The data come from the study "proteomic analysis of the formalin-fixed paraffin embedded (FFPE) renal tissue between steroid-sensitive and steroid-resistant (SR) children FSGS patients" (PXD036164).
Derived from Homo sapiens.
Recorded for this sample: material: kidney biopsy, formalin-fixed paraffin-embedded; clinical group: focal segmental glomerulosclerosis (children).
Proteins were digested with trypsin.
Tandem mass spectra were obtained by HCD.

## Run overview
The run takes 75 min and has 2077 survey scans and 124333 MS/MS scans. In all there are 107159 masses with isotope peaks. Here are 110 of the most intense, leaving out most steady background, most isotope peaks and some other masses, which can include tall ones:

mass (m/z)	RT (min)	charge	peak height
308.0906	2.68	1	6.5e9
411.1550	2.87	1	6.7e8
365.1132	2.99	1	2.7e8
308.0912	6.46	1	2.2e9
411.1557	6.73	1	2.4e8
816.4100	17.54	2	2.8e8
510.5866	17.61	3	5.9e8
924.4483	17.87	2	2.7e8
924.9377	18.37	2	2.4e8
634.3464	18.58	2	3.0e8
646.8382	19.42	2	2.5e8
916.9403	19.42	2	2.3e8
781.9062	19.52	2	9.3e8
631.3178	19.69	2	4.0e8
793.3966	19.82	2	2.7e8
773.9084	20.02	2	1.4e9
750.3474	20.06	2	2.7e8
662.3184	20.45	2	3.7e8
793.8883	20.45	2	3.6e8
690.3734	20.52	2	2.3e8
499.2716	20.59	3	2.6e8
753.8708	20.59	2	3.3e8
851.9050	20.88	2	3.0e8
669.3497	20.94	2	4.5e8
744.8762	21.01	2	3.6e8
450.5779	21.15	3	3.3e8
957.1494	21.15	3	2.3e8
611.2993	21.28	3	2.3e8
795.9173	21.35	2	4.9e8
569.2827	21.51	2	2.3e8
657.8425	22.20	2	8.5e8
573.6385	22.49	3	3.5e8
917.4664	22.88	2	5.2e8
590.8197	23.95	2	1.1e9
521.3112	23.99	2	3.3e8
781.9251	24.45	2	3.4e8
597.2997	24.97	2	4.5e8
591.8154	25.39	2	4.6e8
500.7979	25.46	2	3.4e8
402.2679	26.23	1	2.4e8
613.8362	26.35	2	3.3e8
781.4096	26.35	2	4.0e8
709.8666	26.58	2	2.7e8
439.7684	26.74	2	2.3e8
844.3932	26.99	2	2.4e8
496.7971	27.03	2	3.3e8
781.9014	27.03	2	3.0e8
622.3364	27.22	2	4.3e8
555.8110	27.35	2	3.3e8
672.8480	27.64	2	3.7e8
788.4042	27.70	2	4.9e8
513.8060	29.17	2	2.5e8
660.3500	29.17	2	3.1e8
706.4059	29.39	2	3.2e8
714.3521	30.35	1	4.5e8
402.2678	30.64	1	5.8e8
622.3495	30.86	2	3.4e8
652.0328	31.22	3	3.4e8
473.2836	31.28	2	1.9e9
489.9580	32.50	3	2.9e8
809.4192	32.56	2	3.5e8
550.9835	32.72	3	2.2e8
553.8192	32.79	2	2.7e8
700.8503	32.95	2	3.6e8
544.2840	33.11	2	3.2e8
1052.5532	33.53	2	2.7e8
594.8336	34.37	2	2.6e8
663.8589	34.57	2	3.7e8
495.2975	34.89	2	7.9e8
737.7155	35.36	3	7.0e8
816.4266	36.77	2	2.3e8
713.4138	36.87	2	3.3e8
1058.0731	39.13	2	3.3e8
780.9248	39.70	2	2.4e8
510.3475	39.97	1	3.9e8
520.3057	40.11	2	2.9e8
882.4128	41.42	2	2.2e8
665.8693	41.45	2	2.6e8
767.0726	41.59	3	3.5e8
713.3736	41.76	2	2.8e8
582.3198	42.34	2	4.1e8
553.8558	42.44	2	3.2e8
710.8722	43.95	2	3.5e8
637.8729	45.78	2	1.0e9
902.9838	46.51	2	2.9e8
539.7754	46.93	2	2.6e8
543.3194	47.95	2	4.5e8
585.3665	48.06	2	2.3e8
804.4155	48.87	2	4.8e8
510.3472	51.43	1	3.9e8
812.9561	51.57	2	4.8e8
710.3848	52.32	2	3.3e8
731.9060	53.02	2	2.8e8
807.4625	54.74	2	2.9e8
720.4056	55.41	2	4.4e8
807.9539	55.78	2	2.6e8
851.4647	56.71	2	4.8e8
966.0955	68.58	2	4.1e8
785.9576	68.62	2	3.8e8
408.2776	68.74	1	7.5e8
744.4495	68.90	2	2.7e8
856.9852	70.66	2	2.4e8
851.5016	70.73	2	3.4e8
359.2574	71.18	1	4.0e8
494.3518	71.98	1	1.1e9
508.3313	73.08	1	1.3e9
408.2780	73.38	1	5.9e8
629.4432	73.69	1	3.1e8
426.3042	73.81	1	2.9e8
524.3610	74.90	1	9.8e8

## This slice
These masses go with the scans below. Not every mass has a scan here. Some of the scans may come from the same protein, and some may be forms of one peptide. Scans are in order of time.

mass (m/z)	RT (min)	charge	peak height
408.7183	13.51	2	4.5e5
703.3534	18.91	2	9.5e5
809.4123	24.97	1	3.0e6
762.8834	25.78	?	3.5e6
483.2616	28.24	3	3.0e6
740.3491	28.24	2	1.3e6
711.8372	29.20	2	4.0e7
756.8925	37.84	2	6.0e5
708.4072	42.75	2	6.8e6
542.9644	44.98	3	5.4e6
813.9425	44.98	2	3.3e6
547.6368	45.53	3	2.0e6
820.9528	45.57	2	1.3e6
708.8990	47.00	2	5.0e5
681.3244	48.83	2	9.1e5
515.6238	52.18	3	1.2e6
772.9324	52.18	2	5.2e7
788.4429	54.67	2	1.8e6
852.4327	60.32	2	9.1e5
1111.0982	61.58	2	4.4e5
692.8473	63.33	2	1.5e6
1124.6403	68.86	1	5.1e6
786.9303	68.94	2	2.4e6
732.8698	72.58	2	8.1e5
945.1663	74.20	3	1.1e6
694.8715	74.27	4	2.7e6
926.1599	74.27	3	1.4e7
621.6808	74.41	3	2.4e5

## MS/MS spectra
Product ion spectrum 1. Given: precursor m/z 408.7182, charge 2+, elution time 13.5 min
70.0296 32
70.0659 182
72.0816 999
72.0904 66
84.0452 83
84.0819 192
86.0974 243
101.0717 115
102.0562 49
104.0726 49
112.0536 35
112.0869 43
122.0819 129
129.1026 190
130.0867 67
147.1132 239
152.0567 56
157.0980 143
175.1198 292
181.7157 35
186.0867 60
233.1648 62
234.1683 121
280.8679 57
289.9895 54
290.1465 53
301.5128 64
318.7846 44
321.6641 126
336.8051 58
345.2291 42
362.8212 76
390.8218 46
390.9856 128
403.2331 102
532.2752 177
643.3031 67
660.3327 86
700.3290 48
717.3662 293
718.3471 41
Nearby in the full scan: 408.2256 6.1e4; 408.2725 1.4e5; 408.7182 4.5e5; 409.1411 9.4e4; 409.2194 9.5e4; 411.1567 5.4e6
Peak assignments:
175.12,y1 +R
290.15,y2 +D
403.23,y3 +L
532.28,y4 +E
660.33,y5 +Q
717.37,y6 +G
157.10,b2 +VG
643.30,y5-NH3
321.66,y5-H2O²⁺
700.33,y6-NH3
129.10,a2
186.09,internal GQ
72.08,immonium V
84.05,immonium E-H2O
86.10,immonium L/I
101.07,immonium Q
102.06,immonium E
112.09,immonium R-NH3
Candidate: VGQELDR
Confidence: 0.99

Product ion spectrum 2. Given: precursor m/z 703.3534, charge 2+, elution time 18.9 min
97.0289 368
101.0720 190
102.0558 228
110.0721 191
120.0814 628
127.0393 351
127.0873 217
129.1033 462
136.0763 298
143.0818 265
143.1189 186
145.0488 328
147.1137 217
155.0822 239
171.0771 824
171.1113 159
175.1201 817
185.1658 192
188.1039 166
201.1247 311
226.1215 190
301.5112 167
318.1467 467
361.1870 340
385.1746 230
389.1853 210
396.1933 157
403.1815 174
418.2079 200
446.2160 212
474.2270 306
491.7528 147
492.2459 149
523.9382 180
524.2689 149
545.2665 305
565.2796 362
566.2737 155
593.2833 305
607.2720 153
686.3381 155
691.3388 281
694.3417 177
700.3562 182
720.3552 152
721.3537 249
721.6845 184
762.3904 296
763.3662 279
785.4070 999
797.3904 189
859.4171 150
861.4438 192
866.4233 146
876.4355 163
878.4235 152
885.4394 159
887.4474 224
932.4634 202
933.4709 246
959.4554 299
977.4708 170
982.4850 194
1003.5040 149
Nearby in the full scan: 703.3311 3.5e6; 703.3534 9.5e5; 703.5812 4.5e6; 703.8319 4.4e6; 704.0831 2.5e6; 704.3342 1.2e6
Peak assignments: -
Candidate: no peptide assigned

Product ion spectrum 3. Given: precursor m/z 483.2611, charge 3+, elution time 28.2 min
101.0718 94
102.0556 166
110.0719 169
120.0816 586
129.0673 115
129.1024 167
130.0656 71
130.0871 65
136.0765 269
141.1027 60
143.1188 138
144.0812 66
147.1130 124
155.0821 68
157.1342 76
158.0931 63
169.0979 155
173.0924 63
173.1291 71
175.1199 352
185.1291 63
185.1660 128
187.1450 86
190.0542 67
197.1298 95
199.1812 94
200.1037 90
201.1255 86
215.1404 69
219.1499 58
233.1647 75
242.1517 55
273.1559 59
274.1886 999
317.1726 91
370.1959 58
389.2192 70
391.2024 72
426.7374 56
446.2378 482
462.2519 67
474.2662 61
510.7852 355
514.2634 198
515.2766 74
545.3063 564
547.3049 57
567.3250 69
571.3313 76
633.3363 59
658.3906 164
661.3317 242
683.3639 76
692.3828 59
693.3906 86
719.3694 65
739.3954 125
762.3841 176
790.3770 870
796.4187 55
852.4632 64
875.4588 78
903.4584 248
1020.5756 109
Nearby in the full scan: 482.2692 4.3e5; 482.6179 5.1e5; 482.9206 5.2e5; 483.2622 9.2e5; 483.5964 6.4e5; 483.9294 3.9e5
Peak assignments:
175.12,y1 +R
274.19,y2 +V
389.22,y3 +D
446.24,y4 +G
545.31,y5 +V
273.16,y5²⁺
658.39,y6 +I
514.26,b4
661.33,b5 +F
790.38,b6 +E
903.46,b7 +I
158.09,y1-NH3
633.34,a5
762.38,a6
102.06,immonium E
120.08,immonium F
Candidate: LRDEFEIVGDVR
Confidence: 0.99

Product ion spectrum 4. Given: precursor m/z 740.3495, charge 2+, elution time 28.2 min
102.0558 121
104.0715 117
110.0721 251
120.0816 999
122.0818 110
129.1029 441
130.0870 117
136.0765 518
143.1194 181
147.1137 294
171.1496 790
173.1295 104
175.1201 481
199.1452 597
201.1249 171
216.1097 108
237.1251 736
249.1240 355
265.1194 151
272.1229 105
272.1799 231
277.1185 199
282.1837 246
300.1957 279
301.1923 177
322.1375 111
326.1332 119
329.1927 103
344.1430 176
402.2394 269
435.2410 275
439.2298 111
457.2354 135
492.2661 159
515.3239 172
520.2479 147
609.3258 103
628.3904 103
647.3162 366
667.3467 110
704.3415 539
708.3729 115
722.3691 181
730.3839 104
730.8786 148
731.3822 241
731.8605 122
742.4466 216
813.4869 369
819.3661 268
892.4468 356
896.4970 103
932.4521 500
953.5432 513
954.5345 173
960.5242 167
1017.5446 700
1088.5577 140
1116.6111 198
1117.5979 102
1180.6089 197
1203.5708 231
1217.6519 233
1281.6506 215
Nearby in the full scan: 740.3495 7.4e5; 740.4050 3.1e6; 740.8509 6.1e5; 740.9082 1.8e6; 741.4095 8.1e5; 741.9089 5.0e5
Peak assignments:
175.12,y1 +R
435.24,y3 +YP
704.34,y5 +PD[Carbamidomethyl]
819.37,y6 +D
932.45,y7 +L
1088.56,y9 +GV
1203.57,y10 +D
277.12,b2 +FE
249.12,a2
102.06,immonium E
120.08,immonium F
136.08,immonium Y
Candidate: FEDGVLDPD[Carbamidomethyl]YPR
Confidence: 0.40
Other possibilities: FEDGVLD[Carbamidomethyl]PDYPR, probability 0.30

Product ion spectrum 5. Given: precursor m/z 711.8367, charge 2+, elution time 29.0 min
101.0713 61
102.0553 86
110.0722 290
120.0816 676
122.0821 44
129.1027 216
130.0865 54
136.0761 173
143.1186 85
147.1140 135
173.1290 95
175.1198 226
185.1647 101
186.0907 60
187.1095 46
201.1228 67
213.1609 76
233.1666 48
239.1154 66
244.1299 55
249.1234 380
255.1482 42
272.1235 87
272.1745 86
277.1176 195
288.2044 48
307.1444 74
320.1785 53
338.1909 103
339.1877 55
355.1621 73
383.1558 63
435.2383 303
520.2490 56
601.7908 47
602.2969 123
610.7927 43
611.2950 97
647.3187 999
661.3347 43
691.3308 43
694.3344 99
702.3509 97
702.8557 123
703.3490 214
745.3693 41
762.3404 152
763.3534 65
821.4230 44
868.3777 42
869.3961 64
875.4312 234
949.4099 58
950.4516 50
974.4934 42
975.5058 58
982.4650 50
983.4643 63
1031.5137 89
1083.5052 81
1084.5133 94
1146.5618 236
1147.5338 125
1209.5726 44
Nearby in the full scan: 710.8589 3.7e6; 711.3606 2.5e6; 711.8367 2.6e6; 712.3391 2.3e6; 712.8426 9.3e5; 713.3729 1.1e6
Peak assignments:
175.12,y1 +R
272.17,y2 +P
435.24,y3 +Y
647.32,y5 +PD
762.34,y6 +D
875.43,y7 +L
974.49,y8 +V
1031.51,y9 +G
1146.56,y10 +D
277.12,b2 +FE
661.33,b6
255.15,y2-NH3
249.12,a2
185.16,internal VL-CO
213.16,internal VL
272.12,internal DGV
102.06,immonium E
120.08,immonium F
136.08,immonium Y
Candidate: FEDGVLDPDYPR
Confidence: 0.99

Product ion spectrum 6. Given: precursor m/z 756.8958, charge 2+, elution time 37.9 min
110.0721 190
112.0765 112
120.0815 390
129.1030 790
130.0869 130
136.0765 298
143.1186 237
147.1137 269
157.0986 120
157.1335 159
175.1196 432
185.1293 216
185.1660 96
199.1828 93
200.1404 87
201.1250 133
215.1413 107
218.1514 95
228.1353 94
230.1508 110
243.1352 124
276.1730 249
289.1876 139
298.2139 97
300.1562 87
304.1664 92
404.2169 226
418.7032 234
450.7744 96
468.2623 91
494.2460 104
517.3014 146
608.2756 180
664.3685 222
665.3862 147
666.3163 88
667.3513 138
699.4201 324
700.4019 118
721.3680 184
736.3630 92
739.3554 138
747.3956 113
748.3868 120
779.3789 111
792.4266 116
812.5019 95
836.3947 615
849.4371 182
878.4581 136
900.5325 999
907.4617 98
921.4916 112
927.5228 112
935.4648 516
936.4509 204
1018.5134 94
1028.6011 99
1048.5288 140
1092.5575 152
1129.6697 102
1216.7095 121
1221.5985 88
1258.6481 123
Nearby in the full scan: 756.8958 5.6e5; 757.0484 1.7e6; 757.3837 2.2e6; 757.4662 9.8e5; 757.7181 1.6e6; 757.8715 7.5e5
Peak assignments: -
Candidate: unknown

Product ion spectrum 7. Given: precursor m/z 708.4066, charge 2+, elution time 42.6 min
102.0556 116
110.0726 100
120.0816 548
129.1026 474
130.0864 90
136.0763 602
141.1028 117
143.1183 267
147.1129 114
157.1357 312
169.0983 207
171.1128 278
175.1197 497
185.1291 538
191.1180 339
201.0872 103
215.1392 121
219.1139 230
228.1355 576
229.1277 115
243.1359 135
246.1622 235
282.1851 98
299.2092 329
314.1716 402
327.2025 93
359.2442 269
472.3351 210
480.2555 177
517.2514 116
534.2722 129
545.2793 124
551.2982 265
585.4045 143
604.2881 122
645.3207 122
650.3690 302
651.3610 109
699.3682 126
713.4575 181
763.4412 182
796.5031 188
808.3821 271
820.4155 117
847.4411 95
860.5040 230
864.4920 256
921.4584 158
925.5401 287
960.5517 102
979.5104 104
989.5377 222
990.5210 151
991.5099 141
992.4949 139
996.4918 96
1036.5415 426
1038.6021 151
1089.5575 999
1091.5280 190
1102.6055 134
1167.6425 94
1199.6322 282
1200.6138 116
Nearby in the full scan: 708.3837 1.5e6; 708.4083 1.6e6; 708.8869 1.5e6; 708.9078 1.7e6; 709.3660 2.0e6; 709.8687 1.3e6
Peak assignments:
175.12,y1 +R
359.24,y3 +LA
585.40,y5 +LL
713.46,y6 +Q
860.50,y7 +M[Oxidation]
989.54,y8 +E
185.13,b2 +IA
314.17,b3 +E
229.13,y2-NH3
796.50,y7-CH4SO
157.14,a2
102.06,immonium E
Candidate: IAELEM[Oxidation]QLLLAR
Confidence: 0.99
Another precursor seems to contribute: AVGVPALGFSPMNR, charge 2, m/z 708.38; its peaks: b2 171.11, b3 228.14, b4 327.20, y5 604.29, y7 808.38, y8 921.46, y9 992.49, y10 1089.56

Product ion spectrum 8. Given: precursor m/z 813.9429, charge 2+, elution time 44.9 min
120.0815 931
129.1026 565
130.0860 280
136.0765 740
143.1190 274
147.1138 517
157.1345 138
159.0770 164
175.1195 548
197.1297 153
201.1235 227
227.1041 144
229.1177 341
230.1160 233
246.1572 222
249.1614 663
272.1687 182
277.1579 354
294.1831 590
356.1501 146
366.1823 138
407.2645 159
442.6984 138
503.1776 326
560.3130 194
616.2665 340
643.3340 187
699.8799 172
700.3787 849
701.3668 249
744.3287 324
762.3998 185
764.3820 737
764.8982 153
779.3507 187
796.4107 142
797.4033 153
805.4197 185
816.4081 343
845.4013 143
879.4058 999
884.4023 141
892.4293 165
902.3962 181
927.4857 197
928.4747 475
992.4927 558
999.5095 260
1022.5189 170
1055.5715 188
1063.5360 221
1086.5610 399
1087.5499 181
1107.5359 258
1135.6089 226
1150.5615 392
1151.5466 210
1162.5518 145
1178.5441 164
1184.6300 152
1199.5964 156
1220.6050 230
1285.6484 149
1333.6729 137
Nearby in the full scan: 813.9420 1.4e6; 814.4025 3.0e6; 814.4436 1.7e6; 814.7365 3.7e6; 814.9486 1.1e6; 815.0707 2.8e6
Peak assignments:
147.11,y1 +K
294.18,y2 +F
407.26,y3 +L
927.49,y7
1055.57,y8 +K
1184.63,y9 +E
1285.65,y10 +T
643.33,y10²⁺
699.88,y11²⁺ +L
229.12,b2 +LD
700.38,b6
1107.54,b9 +DYE
1220.61,b10 +I
1333.67,b11 +L
129.10,y1-H2O
130.09,y1-NH3
277.16,y2-NH3
797.40,b7-H2O
201.12,a2
805.42,precursor-NH3²⁺
120.08,immonium F
136.08,immonium Y
Candidate: LDLTEKDYEILFK
Confidence: 0.99

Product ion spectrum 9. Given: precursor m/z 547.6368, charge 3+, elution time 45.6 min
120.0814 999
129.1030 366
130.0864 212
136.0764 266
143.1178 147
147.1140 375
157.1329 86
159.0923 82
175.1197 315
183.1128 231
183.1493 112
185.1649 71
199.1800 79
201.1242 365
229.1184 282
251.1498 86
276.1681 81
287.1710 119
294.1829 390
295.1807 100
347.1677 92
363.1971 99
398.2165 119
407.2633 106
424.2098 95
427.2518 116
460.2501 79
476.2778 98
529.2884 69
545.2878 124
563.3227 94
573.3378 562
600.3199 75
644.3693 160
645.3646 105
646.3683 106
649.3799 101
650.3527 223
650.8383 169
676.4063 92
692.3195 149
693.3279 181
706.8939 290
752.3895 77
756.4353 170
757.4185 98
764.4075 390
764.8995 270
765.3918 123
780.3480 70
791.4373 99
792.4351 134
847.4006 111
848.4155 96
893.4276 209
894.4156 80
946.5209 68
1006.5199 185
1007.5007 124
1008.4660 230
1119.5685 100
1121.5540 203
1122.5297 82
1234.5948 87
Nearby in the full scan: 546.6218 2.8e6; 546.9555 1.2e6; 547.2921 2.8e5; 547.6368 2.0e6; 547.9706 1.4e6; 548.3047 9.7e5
Peak assignments:
147.11,y1 +K
294.18,y2 +F
407.26,y3 +L
650.35,y10²⁺
706.89,y11²⁺ +L
764.41,y12²⁺ +D
229.12,b2 +LD
1121.55,b9
129.10,y1-H2O
130.09,y1-NH3
398.22,y6-NH3²⁺
201.12,a2
120.08,immonium F
136.08,immonium Y
Candidate: LDLTEK[Methyl]DYEILFK
Confidence: 0.50
Other possibilities: LDLTEKDYE[Methyl]ILFK, probability 0.15; LDLTE[Methyl]KDYEILFK, probability 0.15; LDLTEKD[Methyl]YEILFK, probability 0.10

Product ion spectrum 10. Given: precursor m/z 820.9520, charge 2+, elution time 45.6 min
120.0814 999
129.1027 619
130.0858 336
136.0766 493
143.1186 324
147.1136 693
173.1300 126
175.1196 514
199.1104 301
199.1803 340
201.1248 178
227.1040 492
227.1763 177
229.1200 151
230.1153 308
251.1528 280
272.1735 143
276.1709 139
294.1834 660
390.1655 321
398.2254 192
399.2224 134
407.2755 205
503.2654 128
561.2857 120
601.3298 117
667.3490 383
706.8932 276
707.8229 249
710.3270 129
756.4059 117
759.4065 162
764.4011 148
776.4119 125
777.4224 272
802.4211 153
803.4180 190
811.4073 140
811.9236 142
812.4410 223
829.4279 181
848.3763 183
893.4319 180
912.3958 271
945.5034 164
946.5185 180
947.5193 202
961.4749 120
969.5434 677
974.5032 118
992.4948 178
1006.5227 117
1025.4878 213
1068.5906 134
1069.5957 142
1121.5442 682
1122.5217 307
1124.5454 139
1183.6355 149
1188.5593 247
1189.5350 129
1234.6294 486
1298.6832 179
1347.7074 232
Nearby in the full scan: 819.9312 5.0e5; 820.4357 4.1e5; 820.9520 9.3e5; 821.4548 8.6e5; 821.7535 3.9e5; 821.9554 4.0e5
Relative to scan 8, the neutral mass is about 14.02 Da heavier. Recurring here: scan 8's b2, y1 and y2. Shifted by that mass, divided by the ion's charge: that scan's b9 to 1121.54, b10 to 1234.63, b11 to 1347.71, y8 to 1069.60, y11²⁺ to 706.89.
Peak assignments:
147.11,y1 +K
294.18,y2 +F
812.44,y6
1069.60,y8 +K[Methyl]D
706.89,y11²⁺ +LTE
764.40,y12²⁺ +D
229.12,b2 +LD
829.43,b7
992.49,b8 +Y
1121.54,b9 +E
1234.63,b10 +I
1347.71,b11 +L
129.10,y1-H2O
130.09,y1-NH3
276.17,y2-H2O
398.23,y6-NH3²⁺
811.41,b7-H2O
201.12,a2
811.92,precursor-H2O²⁺
120.08,immonium F
136.08,immonium Y
Candidate: LDLTEK[Methyl]DYEILFK
Confidence: 0.70
Other possibilities: LDLTEKD[Methyl]YEILFK, probability 0.15

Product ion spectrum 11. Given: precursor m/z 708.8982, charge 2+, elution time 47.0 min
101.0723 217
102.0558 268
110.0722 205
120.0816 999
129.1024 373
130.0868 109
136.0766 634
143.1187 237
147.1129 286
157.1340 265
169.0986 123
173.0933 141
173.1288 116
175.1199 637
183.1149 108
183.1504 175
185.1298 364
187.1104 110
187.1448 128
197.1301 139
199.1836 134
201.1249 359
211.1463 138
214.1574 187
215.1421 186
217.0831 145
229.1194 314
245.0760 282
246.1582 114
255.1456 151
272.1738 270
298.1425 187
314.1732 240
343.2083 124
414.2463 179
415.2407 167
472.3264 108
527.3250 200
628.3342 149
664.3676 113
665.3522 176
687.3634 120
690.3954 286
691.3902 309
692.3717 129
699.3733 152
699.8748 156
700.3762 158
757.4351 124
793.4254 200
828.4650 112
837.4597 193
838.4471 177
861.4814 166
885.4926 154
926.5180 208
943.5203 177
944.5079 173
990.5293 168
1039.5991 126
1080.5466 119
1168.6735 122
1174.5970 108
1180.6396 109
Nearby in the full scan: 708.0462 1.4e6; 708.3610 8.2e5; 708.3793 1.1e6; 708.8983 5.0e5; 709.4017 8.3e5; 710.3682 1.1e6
Relative to scan 7, the neutral mass is about 0.98 Da heavier. Recurring here: that scan's b2, b3 and y1. Shifted by that mass: scan 7's y7 to 861.48, y8 to 990.53.
Peak assignments:
175.12,y1 +R
246.16,y2 +A
472.33,y4 +LL
861.48,y7 +M[Oxidation]Q[Deamidated]L
990.53,y8 +E
185.13,b2 +IA
314.17,b3 +E
157.13,a2
700.38,precursor-NH3²⁺
102.06,immonium E
Candidate: IAELEM[Oxidation]Q[Deamidated]LLLAR
Confidence: 0.95

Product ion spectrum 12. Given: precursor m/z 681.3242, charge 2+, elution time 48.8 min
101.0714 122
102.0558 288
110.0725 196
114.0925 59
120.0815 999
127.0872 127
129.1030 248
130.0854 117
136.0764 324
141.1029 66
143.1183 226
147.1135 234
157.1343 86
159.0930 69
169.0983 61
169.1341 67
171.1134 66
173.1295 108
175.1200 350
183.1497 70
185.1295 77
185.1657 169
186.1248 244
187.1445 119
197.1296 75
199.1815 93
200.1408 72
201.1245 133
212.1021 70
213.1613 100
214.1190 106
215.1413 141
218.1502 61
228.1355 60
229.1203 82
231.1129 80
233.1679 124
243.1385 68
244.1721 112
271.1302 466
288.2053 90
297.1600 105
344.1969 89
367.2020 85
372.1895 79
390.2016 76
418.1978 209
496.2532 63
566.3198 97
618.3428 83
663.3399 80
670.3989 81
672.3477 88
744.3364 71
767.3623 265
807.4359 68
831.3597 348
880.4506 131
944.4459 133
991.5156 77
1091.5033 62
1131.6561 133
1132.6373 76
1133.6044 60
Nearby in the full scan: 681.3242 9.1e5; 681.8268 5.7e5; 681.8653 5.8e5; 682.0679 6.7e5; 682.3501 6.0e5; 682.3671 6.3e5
Peak assignments:
147.11,y1 +K
367.20,y3 +GY
744.34,y6 +TM[Oxidation]E
831.36,y7 +S
944.45,y8 +I
1091.50,y9 +F
271.13,b2 +[Formyl]-IE
418.20,b3 +F
129.10,y1-H2O
130.09,y1-NH3
767.36,y7-CH4SO
880.45,y8-CH4SO
114.09,a1
243.14,a2
390.20,a3
102.06,immonium E
120.08,immonium F
136.08,immonium Y
Candidate: [Formyl]-IEFISTM[Oxidation]EGYK
Confidence: 0.80

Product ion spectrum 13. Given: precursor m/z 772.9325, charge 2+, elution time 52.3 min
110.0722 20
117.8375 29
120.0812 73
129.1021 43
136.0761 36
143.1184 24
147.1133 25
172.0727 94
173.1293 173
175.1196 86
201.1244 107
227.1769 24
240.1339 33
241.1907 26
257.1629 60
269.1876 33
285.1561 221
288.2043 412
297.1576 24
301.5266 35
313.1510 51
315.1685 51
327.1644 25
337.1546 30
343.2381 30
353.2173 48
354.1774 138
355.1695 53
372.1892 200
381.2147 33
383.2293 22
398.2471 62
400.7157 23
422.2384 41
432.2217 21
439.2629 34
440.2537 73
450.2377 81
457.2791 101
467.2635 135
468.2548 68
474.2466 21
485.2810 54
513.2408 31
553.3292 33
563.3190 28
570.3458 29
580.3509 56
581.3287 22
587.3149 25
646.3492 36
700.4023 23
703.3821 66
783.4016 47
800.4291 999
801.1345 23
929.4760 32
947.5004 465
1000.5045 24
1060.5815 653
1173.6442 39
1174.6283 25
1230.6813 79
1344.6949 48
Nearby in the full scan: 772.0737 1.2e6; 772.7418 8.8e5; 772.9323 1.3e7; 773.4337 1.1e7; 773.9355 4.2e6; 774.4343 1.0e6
Peak assignments:
175.12,y1 +R
288.20,y2 +L
646.35,y6
703.38,y7 +G
800.43,y8 +P
400.72,y8²⁺
947.50,y9 +F
474.25,y9²⁺
1060.58,y10 +L
1173.64,y11 +I
1230.68,y12 +G
201.12,b2 +SI
315.17,b3 +N
372.19,b4 +G
485.28,b5 +I
783.40,y8-NH3
929.48,y9-H2O
297.16,b3-H2O
354.18,b4-H2O
467.26,b5-H2O
580.35,b6-H2O
581.33,b6-NH3
173.13,a2
457.28,a5
172.07,internal NG
227.18,internal IL
285.16,internal ING
120.08,immonium F
Candidate: SINGILFPGGSVDLR
Confidence: 0.99

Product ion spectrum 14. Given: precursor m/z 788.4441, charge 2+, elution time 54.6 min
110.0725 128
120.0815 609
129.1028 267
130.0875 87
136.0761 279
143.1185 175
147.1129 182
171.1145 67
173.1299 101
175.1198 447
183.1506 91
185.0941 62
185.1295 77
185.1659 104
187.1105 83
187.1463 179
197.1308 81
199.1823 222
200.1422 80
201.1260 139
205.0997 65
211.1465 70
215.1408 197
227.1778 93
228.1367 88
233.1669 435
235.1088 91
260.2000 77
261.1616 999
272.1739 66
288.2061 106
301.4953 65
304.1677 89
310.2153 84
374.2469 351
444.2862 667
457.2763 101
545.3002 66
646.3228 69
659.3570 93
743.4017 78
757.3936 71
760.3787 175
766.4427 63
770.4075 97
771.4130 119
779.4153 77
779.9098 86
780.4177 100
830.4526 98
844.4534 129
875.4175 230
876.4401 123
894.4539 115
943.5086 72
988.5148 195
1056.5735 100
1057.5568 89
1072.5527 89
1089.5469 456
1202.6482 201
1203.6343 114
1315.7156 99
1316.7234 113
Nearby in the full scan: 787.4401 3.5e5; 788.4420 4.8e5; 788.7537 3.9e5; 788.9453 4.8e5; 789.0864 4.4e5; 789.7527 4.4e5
Peak assignments:
147.11,y1 +K
260.20,y2 +L
444.29,y4 +PS
760.38,y7 +NSD
875.42,y8 +D
988.51,y9 +L
1089.55,y10 +T
1202.65,y11 +I
1315.72,y12 +L
261.16,b2 +IF
374.25,b3 +L
129.10,y1-H2O
130.09,y1-NH3
233.17,a2
173.13,internal SL-CO
185.09,internal PS
187.15,internal IT-CO
197.13,internal IT-H2O
199.18,internal LI-CO
201.13,internal SL
215.14,internal IT
227.18,internal LI
120.08,immonium F
1316.72,y12+i
Candidate: IFLITLDNSDPSLK
Confidence: 0.99

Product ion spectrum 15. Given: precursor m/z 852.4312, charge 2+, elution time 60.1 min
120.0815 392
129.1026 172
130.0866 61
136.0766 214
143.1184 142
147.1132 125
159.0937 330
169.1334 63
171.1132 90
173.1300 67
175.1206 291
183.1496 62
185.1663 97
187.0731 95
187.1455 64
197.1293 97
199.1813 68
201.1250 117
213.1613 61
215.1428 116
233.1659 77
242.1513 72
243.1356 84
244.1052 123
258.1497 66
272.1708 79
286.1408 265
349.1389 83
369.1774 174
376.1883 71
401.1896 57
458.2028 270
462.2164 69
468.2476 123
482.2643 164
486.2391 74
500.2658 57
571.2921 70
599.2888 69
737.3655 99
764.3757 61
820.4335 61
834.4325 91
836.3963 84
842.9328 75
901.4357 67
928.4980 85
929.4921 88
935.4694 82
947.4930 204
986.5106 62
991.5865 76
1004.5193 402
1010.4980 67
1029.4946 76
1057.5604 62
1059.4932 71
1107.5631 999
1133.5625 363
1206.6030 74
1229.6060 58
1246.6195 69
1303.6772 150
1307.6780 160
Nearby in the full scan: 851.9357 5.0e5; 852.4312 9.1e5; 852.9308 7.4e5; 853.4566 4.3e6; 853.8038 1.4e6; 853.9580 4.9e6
Peak assignments:
175.12,y1 +R
737.37,y6
947.49,y8 +PI
1004.52,y9 +G
1133.56,y10 +E
1246.62,y11 +I
1303.68,y12 +G
401.19,b3 +DVW
458.20,b4 +G
571.29,b5 +I
929.49,y8-H2O
986.51,y9-H2O
1229.61,y11-NH3
836.40,b8-H2O
486.24,internal WGIE
120.08,immonium F
159.09,immonium W
Candidate: DVWGIEGPID[Carbamidomethyl]AAFTR
Confidence: 0.70

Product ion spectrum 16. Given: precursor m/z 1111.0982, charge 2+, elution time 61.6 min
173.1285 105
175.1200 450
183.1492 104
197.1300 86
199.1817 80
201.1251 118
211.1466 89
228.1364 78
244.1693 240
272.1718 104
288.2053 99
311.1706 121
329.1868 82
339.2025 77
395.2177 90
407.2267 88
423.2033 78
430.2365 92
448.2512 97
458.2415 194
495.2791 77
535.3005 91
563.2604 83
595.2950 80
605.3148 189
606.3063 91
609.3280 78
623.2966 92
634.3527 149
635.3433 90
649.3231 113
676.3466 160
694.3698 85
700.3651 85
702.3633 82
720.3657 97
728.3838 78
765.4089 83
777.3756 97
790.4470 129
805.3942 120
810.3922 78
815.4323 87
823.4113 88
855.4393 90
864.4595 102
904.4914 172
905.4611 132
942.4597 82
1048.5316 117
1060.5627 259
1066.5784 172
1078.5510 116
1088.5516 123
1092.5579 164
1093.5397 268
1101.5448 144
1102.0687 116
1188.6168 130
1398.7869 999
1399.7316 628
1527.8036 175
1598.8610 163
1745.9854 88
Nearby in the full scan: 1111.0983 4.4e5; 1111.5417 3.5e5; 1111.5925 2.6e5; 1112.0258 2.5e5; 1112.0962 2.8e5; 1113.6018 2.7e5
Peak assignments:
244.17,y2 +PK
407.23,y3 +Y
634.35,y5 +VQ
790.45,y7 +GV
904.49,y8 +N
1060.56,y10 +GV
1188.62,y11 +Q
1398.79,y13 +PI
1527.80,y14 +E
1598.86,y15 +A
201.13,b2 +SI
329.19,b4 +AG
694.37,b7 +FFA
823.41,b8 +E
864.46,y16-H2O²⁺
311.17,b4-H2O
458.24,b5-H2O
605.31,b6-H2O
676.35,b7-H2O
805.39,b8-H2O
173.13,a2
1102.07,precursor-H2O²⁺
183.15,internal PI-CO
211.15,internal PI
228.14,internal VQ
339.20,internal PIQ
423.20,internal AGFF
Candidate: SIAGFFAEPIQGVNGVVQYPK
Confidence: 0.99

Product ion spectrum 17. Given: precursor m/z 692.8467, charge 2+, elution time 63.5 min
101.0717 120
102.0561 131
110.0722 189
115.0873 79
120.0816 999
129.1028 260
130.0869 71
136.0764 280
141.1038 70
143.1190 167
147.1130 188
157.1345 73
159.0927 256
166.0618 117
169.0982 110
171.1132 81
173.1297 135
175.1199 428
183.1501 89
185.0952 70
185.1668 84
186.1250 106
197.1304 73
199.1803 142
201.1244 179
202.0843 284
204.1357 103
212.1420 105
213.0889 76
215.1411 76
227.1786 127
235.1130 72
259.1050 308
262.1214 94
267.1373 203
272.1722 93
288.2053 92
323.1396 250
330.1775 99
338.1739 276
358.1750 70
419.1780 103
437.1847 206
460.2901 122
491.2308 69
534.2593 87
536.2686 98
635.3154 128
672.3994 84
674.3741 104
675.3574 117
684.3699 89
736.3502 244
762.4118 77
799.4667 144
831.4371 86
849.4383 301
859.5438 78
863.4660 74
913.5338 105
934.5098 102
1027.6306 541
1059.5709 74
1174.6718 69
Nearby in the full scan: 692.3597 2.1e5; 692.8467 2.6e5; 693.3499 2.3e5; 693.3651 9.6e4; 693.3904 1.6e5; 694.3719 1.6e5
Peak assignments:
147.11,y1 +K
204.14,y2 +G
534.26,y5 +NTD
736.35,y7 +TT
849.44,y8 +L
323.14,b2 +[Formyl]-FF
437.18,b3 +N
129.10,y1-H2O
130.09,y1-NH3
186.13,y2-H2O
831.44,y8-H2O
419.18,b3-H2O
120.08,immonium F
Candidate: [Formyl]-FFNVLTTNTDGK
Confidence: 0.85

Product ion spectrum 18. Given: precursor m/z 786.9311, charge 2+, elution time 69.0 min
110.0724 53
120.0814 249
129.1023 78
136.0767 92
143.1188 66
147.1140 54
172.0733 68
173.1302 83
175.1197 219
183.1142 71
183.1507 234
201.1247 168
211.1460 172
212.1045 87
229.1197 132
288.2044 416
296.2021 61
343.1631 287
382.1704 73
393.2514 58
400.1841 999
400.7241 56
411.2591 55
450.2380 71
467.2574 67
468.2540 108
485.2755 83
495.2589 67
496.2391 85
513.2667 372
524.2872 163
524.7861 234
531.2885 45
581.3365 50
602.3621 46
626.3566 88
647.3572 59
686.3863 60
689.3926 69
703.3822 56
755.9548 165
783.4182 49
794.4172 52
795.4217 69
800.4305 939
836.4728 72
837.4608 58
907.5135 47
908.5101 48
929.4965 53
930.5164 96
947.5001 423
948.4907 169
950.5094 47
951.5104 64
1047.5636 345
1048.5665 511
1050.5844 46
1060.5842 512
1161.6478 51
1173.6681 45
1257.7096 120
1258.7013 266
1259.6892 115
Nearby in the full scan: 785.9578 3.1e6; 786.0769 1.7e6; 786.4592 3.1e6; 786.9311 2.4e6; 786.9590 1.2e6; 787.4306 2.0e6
Against scan 13, the neutral mass is about 28.00 Da heavier. Shared peaks include that scan's y1, y2, y7, y8, y9, y10 and y11. Moved by the same mass: scan 13's b2 to 229.12, b3 to 343.16, b4 to 400.18, b5 to 513.27.
Peak assignments:
175.12,y1 +R
288.20,y2 +L
703.38,y7
800.43,y8 +P
947.50,y9 +F
1060.58,y10 +L
1173.67,y11 +I
229.12,b2 +[Formyl]-SI
343.16,b3 +N
400.18,b4 +G
513.27,b5 +I
626.36,b6 +L
485.28,y4-NH3
929.50,y9-H2O
382.17,b4-H2O
495.26,b5-H2O
496.24,b5-NH3
201.12,a2
172.07,internal NG
212.10,internal PGG
120.08,immonium F
Candidate: [Formyl]-SINGILFPGGSVDLR
Confidence: 0.70
Other possibilities: S[Formyl]INGILFPGGSVDLR, probability 0.05

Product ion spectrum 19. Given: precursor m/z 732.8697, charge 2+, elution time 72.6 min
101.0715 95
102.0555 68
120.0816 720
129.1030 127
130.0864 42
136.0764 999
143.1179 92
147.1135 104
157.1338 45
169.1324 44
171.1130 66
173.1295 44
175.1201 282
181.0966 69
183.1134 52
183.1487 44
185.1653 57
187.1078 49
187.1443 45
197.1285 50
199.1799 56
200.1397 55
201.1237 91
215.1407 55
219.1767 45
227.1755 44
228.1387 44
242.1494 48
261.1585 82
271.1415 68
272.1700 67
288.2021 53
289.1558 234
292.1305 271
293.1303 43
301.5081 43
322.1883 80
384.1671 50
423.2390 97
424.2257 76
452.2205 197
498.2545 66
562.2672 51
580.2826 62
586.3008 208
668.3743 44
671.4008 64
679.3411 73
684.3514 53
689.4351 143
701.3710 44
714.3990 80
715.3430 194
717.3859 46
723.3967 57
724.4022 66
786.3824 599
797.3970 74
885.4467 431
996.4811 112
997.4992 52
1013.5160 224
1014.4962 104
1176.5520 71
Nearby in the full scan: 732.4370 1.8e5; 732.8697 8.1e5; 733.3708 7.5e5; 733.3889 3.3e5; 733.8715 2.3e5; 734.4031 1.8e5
Peak assignments:
175.12,y1 +R
322.19,y2 +F
423.24,y3 +T
586.30,y4 +Y
715.34,y5 +E
786.38,y6 +A
885.45,y7 +V
1013.52,y8 +Q
289.16,b2 +[Formyl]-LF
452.22,b3 +Y
580.28,b4 +Q
679.34,b5 +V
996.48,y8-NH3
498.25,y8-H2O²⁺
271.14,b2-H2O
562.27,b4-H2O
261.16,a2
424.23,a3
143.12,internal VA-CO
171.11,internal VA
292.13,internal YQ
101.07,immonium Q
102.06,immonium E
120.08,immonium F
136.08,immonium Y
Candidate: [Formyl]-LFYQVAEYTFR
Confidence: 0.90

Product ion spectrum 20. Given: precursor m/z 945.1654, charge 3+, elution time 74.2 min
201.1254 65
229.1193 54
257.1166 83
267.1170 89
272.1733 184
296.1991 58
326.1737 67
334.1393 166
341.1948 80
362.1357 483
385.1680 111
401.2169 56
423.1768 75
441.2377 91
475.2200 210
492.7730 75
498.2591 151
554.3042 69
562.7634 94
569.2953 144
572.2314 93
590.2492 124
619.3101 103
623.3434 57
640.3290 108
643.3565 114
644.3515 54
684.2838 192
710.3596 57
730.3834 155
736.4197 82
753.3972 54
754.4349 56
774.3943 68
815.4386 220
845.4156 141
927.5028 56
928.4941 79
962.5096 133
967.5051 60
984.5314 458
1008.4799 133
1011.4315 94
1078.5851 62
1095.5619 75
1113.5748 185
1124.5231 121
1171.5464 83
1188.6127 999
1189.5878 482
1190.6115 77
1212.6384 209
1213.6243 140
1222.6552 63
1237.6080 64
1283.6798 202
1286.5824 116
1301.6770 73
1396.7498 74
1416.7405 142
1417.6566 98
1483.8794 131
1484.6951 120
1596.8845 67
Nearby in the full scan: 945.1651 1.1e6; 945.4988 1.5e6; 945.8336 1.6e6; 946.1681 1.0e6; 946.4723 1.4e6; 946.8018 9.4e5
Peak assignments:
341.19,y2 +H[Carbamidomethyl]K
774.39,y6
984.53,y8 +PL
492.77,y8²⁺
1113.57,y9 +E
1212.64,y10 +V
1283.68,y11 +A
1596.88,y14 +LSL
423.18,b3 +M[Oxidation]FQ
684.28,b5 +NF
1011.43,b8 +PTE
1124.52,b9 +L
1237.61,b10 +L
967.51,y8-NH3
1095.56,y9-H2O
267.12,a2
326.17,internal VEP
441.24,internal PTEL
475.22,internal FPTE
Candidate: M[Oxidation]FQNFPTELLLSLAVEPLTANFH[Carbamidomethyl]K
Confidence: 0.75

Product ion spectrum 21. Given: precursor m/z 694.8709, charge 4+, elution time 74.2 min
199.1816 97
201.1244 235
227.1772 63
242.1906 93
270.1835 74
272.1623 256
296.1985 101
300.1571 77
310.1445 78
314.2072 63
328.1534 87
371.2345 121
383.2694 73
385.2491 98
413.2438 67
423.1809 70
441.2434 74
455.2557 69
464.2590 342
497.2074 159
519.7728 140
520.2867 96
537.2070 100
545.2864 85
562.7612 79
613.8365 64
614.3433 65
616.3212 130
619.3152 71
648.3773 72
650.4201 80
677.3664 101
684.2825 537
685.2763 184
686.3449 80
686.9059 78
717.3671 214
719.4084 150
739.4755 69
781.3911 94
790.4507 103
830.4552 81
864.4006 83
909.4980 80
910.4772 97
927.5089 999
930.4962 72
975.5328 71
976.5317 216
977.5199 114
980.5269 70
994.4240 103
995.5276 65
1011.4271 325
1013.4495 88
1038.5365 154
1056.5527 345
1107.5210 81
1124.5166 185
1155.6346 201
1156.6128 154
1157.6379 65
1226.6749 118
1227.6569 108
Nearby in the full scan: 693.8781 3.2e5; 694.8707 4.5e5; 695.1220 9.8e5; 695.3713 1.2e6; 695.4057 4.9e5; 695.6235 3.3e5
Peak assignments:
545.29,y4
616.32,y5 +A
717.37,y6 +T
830.46,y7 +L
927.51,y8 +P
464.26,y8²⁺
1056.55,y9 +E
1155.63,y10 +V
1226.67,y11 +A
613.84,y11²⁺
537.21,b4
684.28,b5 +F
1011.43,b8 +PTE
1124.52,b9 +L
909.50,y8-H2O
910.48,y8-NH3
455.26,y8-H2O²⁺
1038.54,y9-H2O
519.77,y9-H2O²⁺
199.18,internal LL-CO
201.12,internal LS
227.18,internal LL
272.16,internal SLA
296.20,internal LLS-H2O
300.16,internal AVE
314.21,internal LLS
328.15,internal PTE
385.25,internal LSLA
413.24,internal LAVE
614.34,y11²⁺+i
Candidate: M[Oxidation]FQNFPTELLLSLAVEPLTANFHK
Confidence: 0.99

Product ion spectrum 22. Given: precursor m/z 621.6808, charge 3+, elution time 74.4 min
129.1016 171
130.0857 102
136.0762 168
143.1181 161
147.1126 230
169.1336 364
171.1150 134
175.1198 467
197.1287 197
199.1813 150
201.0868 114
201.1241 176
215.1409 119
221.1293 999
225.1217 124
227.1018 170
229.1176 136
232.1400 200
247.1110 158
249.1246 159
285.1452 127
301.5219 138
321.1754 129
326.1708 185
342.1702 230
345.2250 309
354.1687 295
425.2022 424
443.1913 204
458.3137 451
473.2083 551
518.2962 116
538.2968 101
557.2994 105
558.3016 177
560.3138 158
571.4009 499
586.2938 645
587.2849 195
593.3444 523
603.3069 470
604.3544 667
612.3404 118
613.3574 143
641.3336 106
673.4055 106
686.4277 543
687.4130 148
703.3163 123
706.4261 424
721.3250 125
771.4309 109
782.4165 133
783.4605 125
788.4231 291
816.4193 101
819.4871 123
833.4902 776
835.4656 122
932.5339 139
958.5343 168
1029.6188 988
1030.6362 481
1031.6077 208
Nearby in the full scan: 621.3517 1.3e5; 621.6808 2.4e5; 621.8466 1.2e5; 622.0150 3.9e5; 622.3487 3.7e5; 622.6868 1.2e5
Peak assignments:
175.12,y1 +R
232.14,y2 +G
345.23,y3 +L
458.31,y4 +L
571.40,y5 +I
686.43,y6 +D
833.49,y7 +F
1029.62,y9 +PV
249.12,b2 +TF
721.33,b6
703.32,b6-H2O
221.13,a2
326.17,internal PEV
473.21,internal PEVM[Oxidation]
586.29,internal PEVM[Oxidation]I
Candidate: TFPEVM[Oxidation]IPVFDILLGR
Confidence: 0.99

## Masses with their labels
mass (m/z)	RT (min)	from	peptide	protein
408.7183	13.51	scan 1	VGQELDR	RENBP
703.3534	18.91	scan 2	unassigned	-
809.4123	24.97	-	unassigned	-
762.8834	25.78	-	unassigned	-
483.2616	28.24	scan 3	LRDEFEIVGDVR	AGXT2
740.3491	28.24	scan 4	FEDGVLDPD[Carbamidomethyl]YPR (only a guess)	VTN, if the peptide is right
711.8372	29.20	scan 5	FEDGVLDPDYPR	VTN
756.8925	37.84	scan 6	unassigned	-
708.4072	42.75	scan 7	IAELEM[Oxidation]QLLLAR	CYP27A1
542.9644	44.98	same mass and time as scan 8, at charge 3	LDLTEKDYEILFK	GGH
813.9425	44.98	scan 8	LDLTEKDYEILFK	GGH
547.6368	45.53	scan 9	LDLTEK[Methyl]DYEILFK (site uncertain)	GGH
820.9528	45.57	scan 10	LDLTEK[Methyl]DYEILFK (site uncertain)	GGH
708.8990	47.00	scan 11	IAELEM[Oxidation]Q[Deamidated]LLLAR	CYP27A1
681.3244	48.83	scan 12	[Formyl]-IEFISTM[Oxidation]EGYK (uncertain)	GGH, if the peptide is right
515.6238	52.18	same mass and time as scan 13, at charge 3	SINGILFPGGSVDLR	GGH
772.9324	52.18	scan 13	SINGILFPGGSVDLR	GGH
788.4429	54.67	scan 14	IFLITLDNSDPSLK	UBE4A
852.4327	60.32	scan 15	DVWGIEGPID[Carbamidomethyl]AAFTR (uncertain)	VTN, if the peptide is right
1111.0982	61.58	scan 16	SIAGFFAEPIQGVNGVVQYPK	AGXT2
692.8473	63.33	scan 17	[Formyl]-FFNVLTTNTDGK	GGH
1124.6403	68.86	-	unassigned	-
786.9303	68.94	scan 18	[Formyl]-SINGILFPGGSVDLR (uncertain)	GGH, if the peptide is right
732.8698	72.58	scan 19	[Formyl]-LFYQVAEYTFR	RENBP
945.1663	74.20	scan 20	M[Oxidation]FQNFPTELLLSLAVEPLTANFH[Carbamidomethyl]K (uncertain)	GGH, if the peptide is right
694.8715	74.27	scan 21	M[Oxidation]FQNFPTELLLSLAVEPLTANFHK	GGH
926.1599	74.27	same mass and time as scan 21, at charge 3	M[Oxidation]FQNFPTELLLSLAVEPLTANFHK	GGH
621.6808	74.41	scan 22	TFPEVM[Oxidation]IPVFDILLGR	UBE4A

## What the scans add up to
- Scans 1 and 19: 2 peptides of N-acylglucosamine 2-epimerase (RENBP, P51606). These scans cover residues 25-31 and 348-358 of its 427 residues.
- Scans 3 and 16: 2 peptides of Alanine--glyoxylate aminotransferase 2, mitochondrial (AGXT2, Q9BYV1). These scans cover residues 280-300 and 421-432 of its 514 residues.
- Scans 8, 9, 10, 13, 17 and 21: 4 peptides of Gamma-glutamyl hydrolase (GGH, Q92820). These scans cover residues 76-103, 173-196 and 213-224 of its 318 residues. Scans 12, 18 and 20 may belong here too.
- Scans 14 and 22: 2 peptides of Ubiquitin conjugation factor E4 A (UBE4A, Q14139). These scans cover residues 91-104 and 264-279 of its 1066 residues.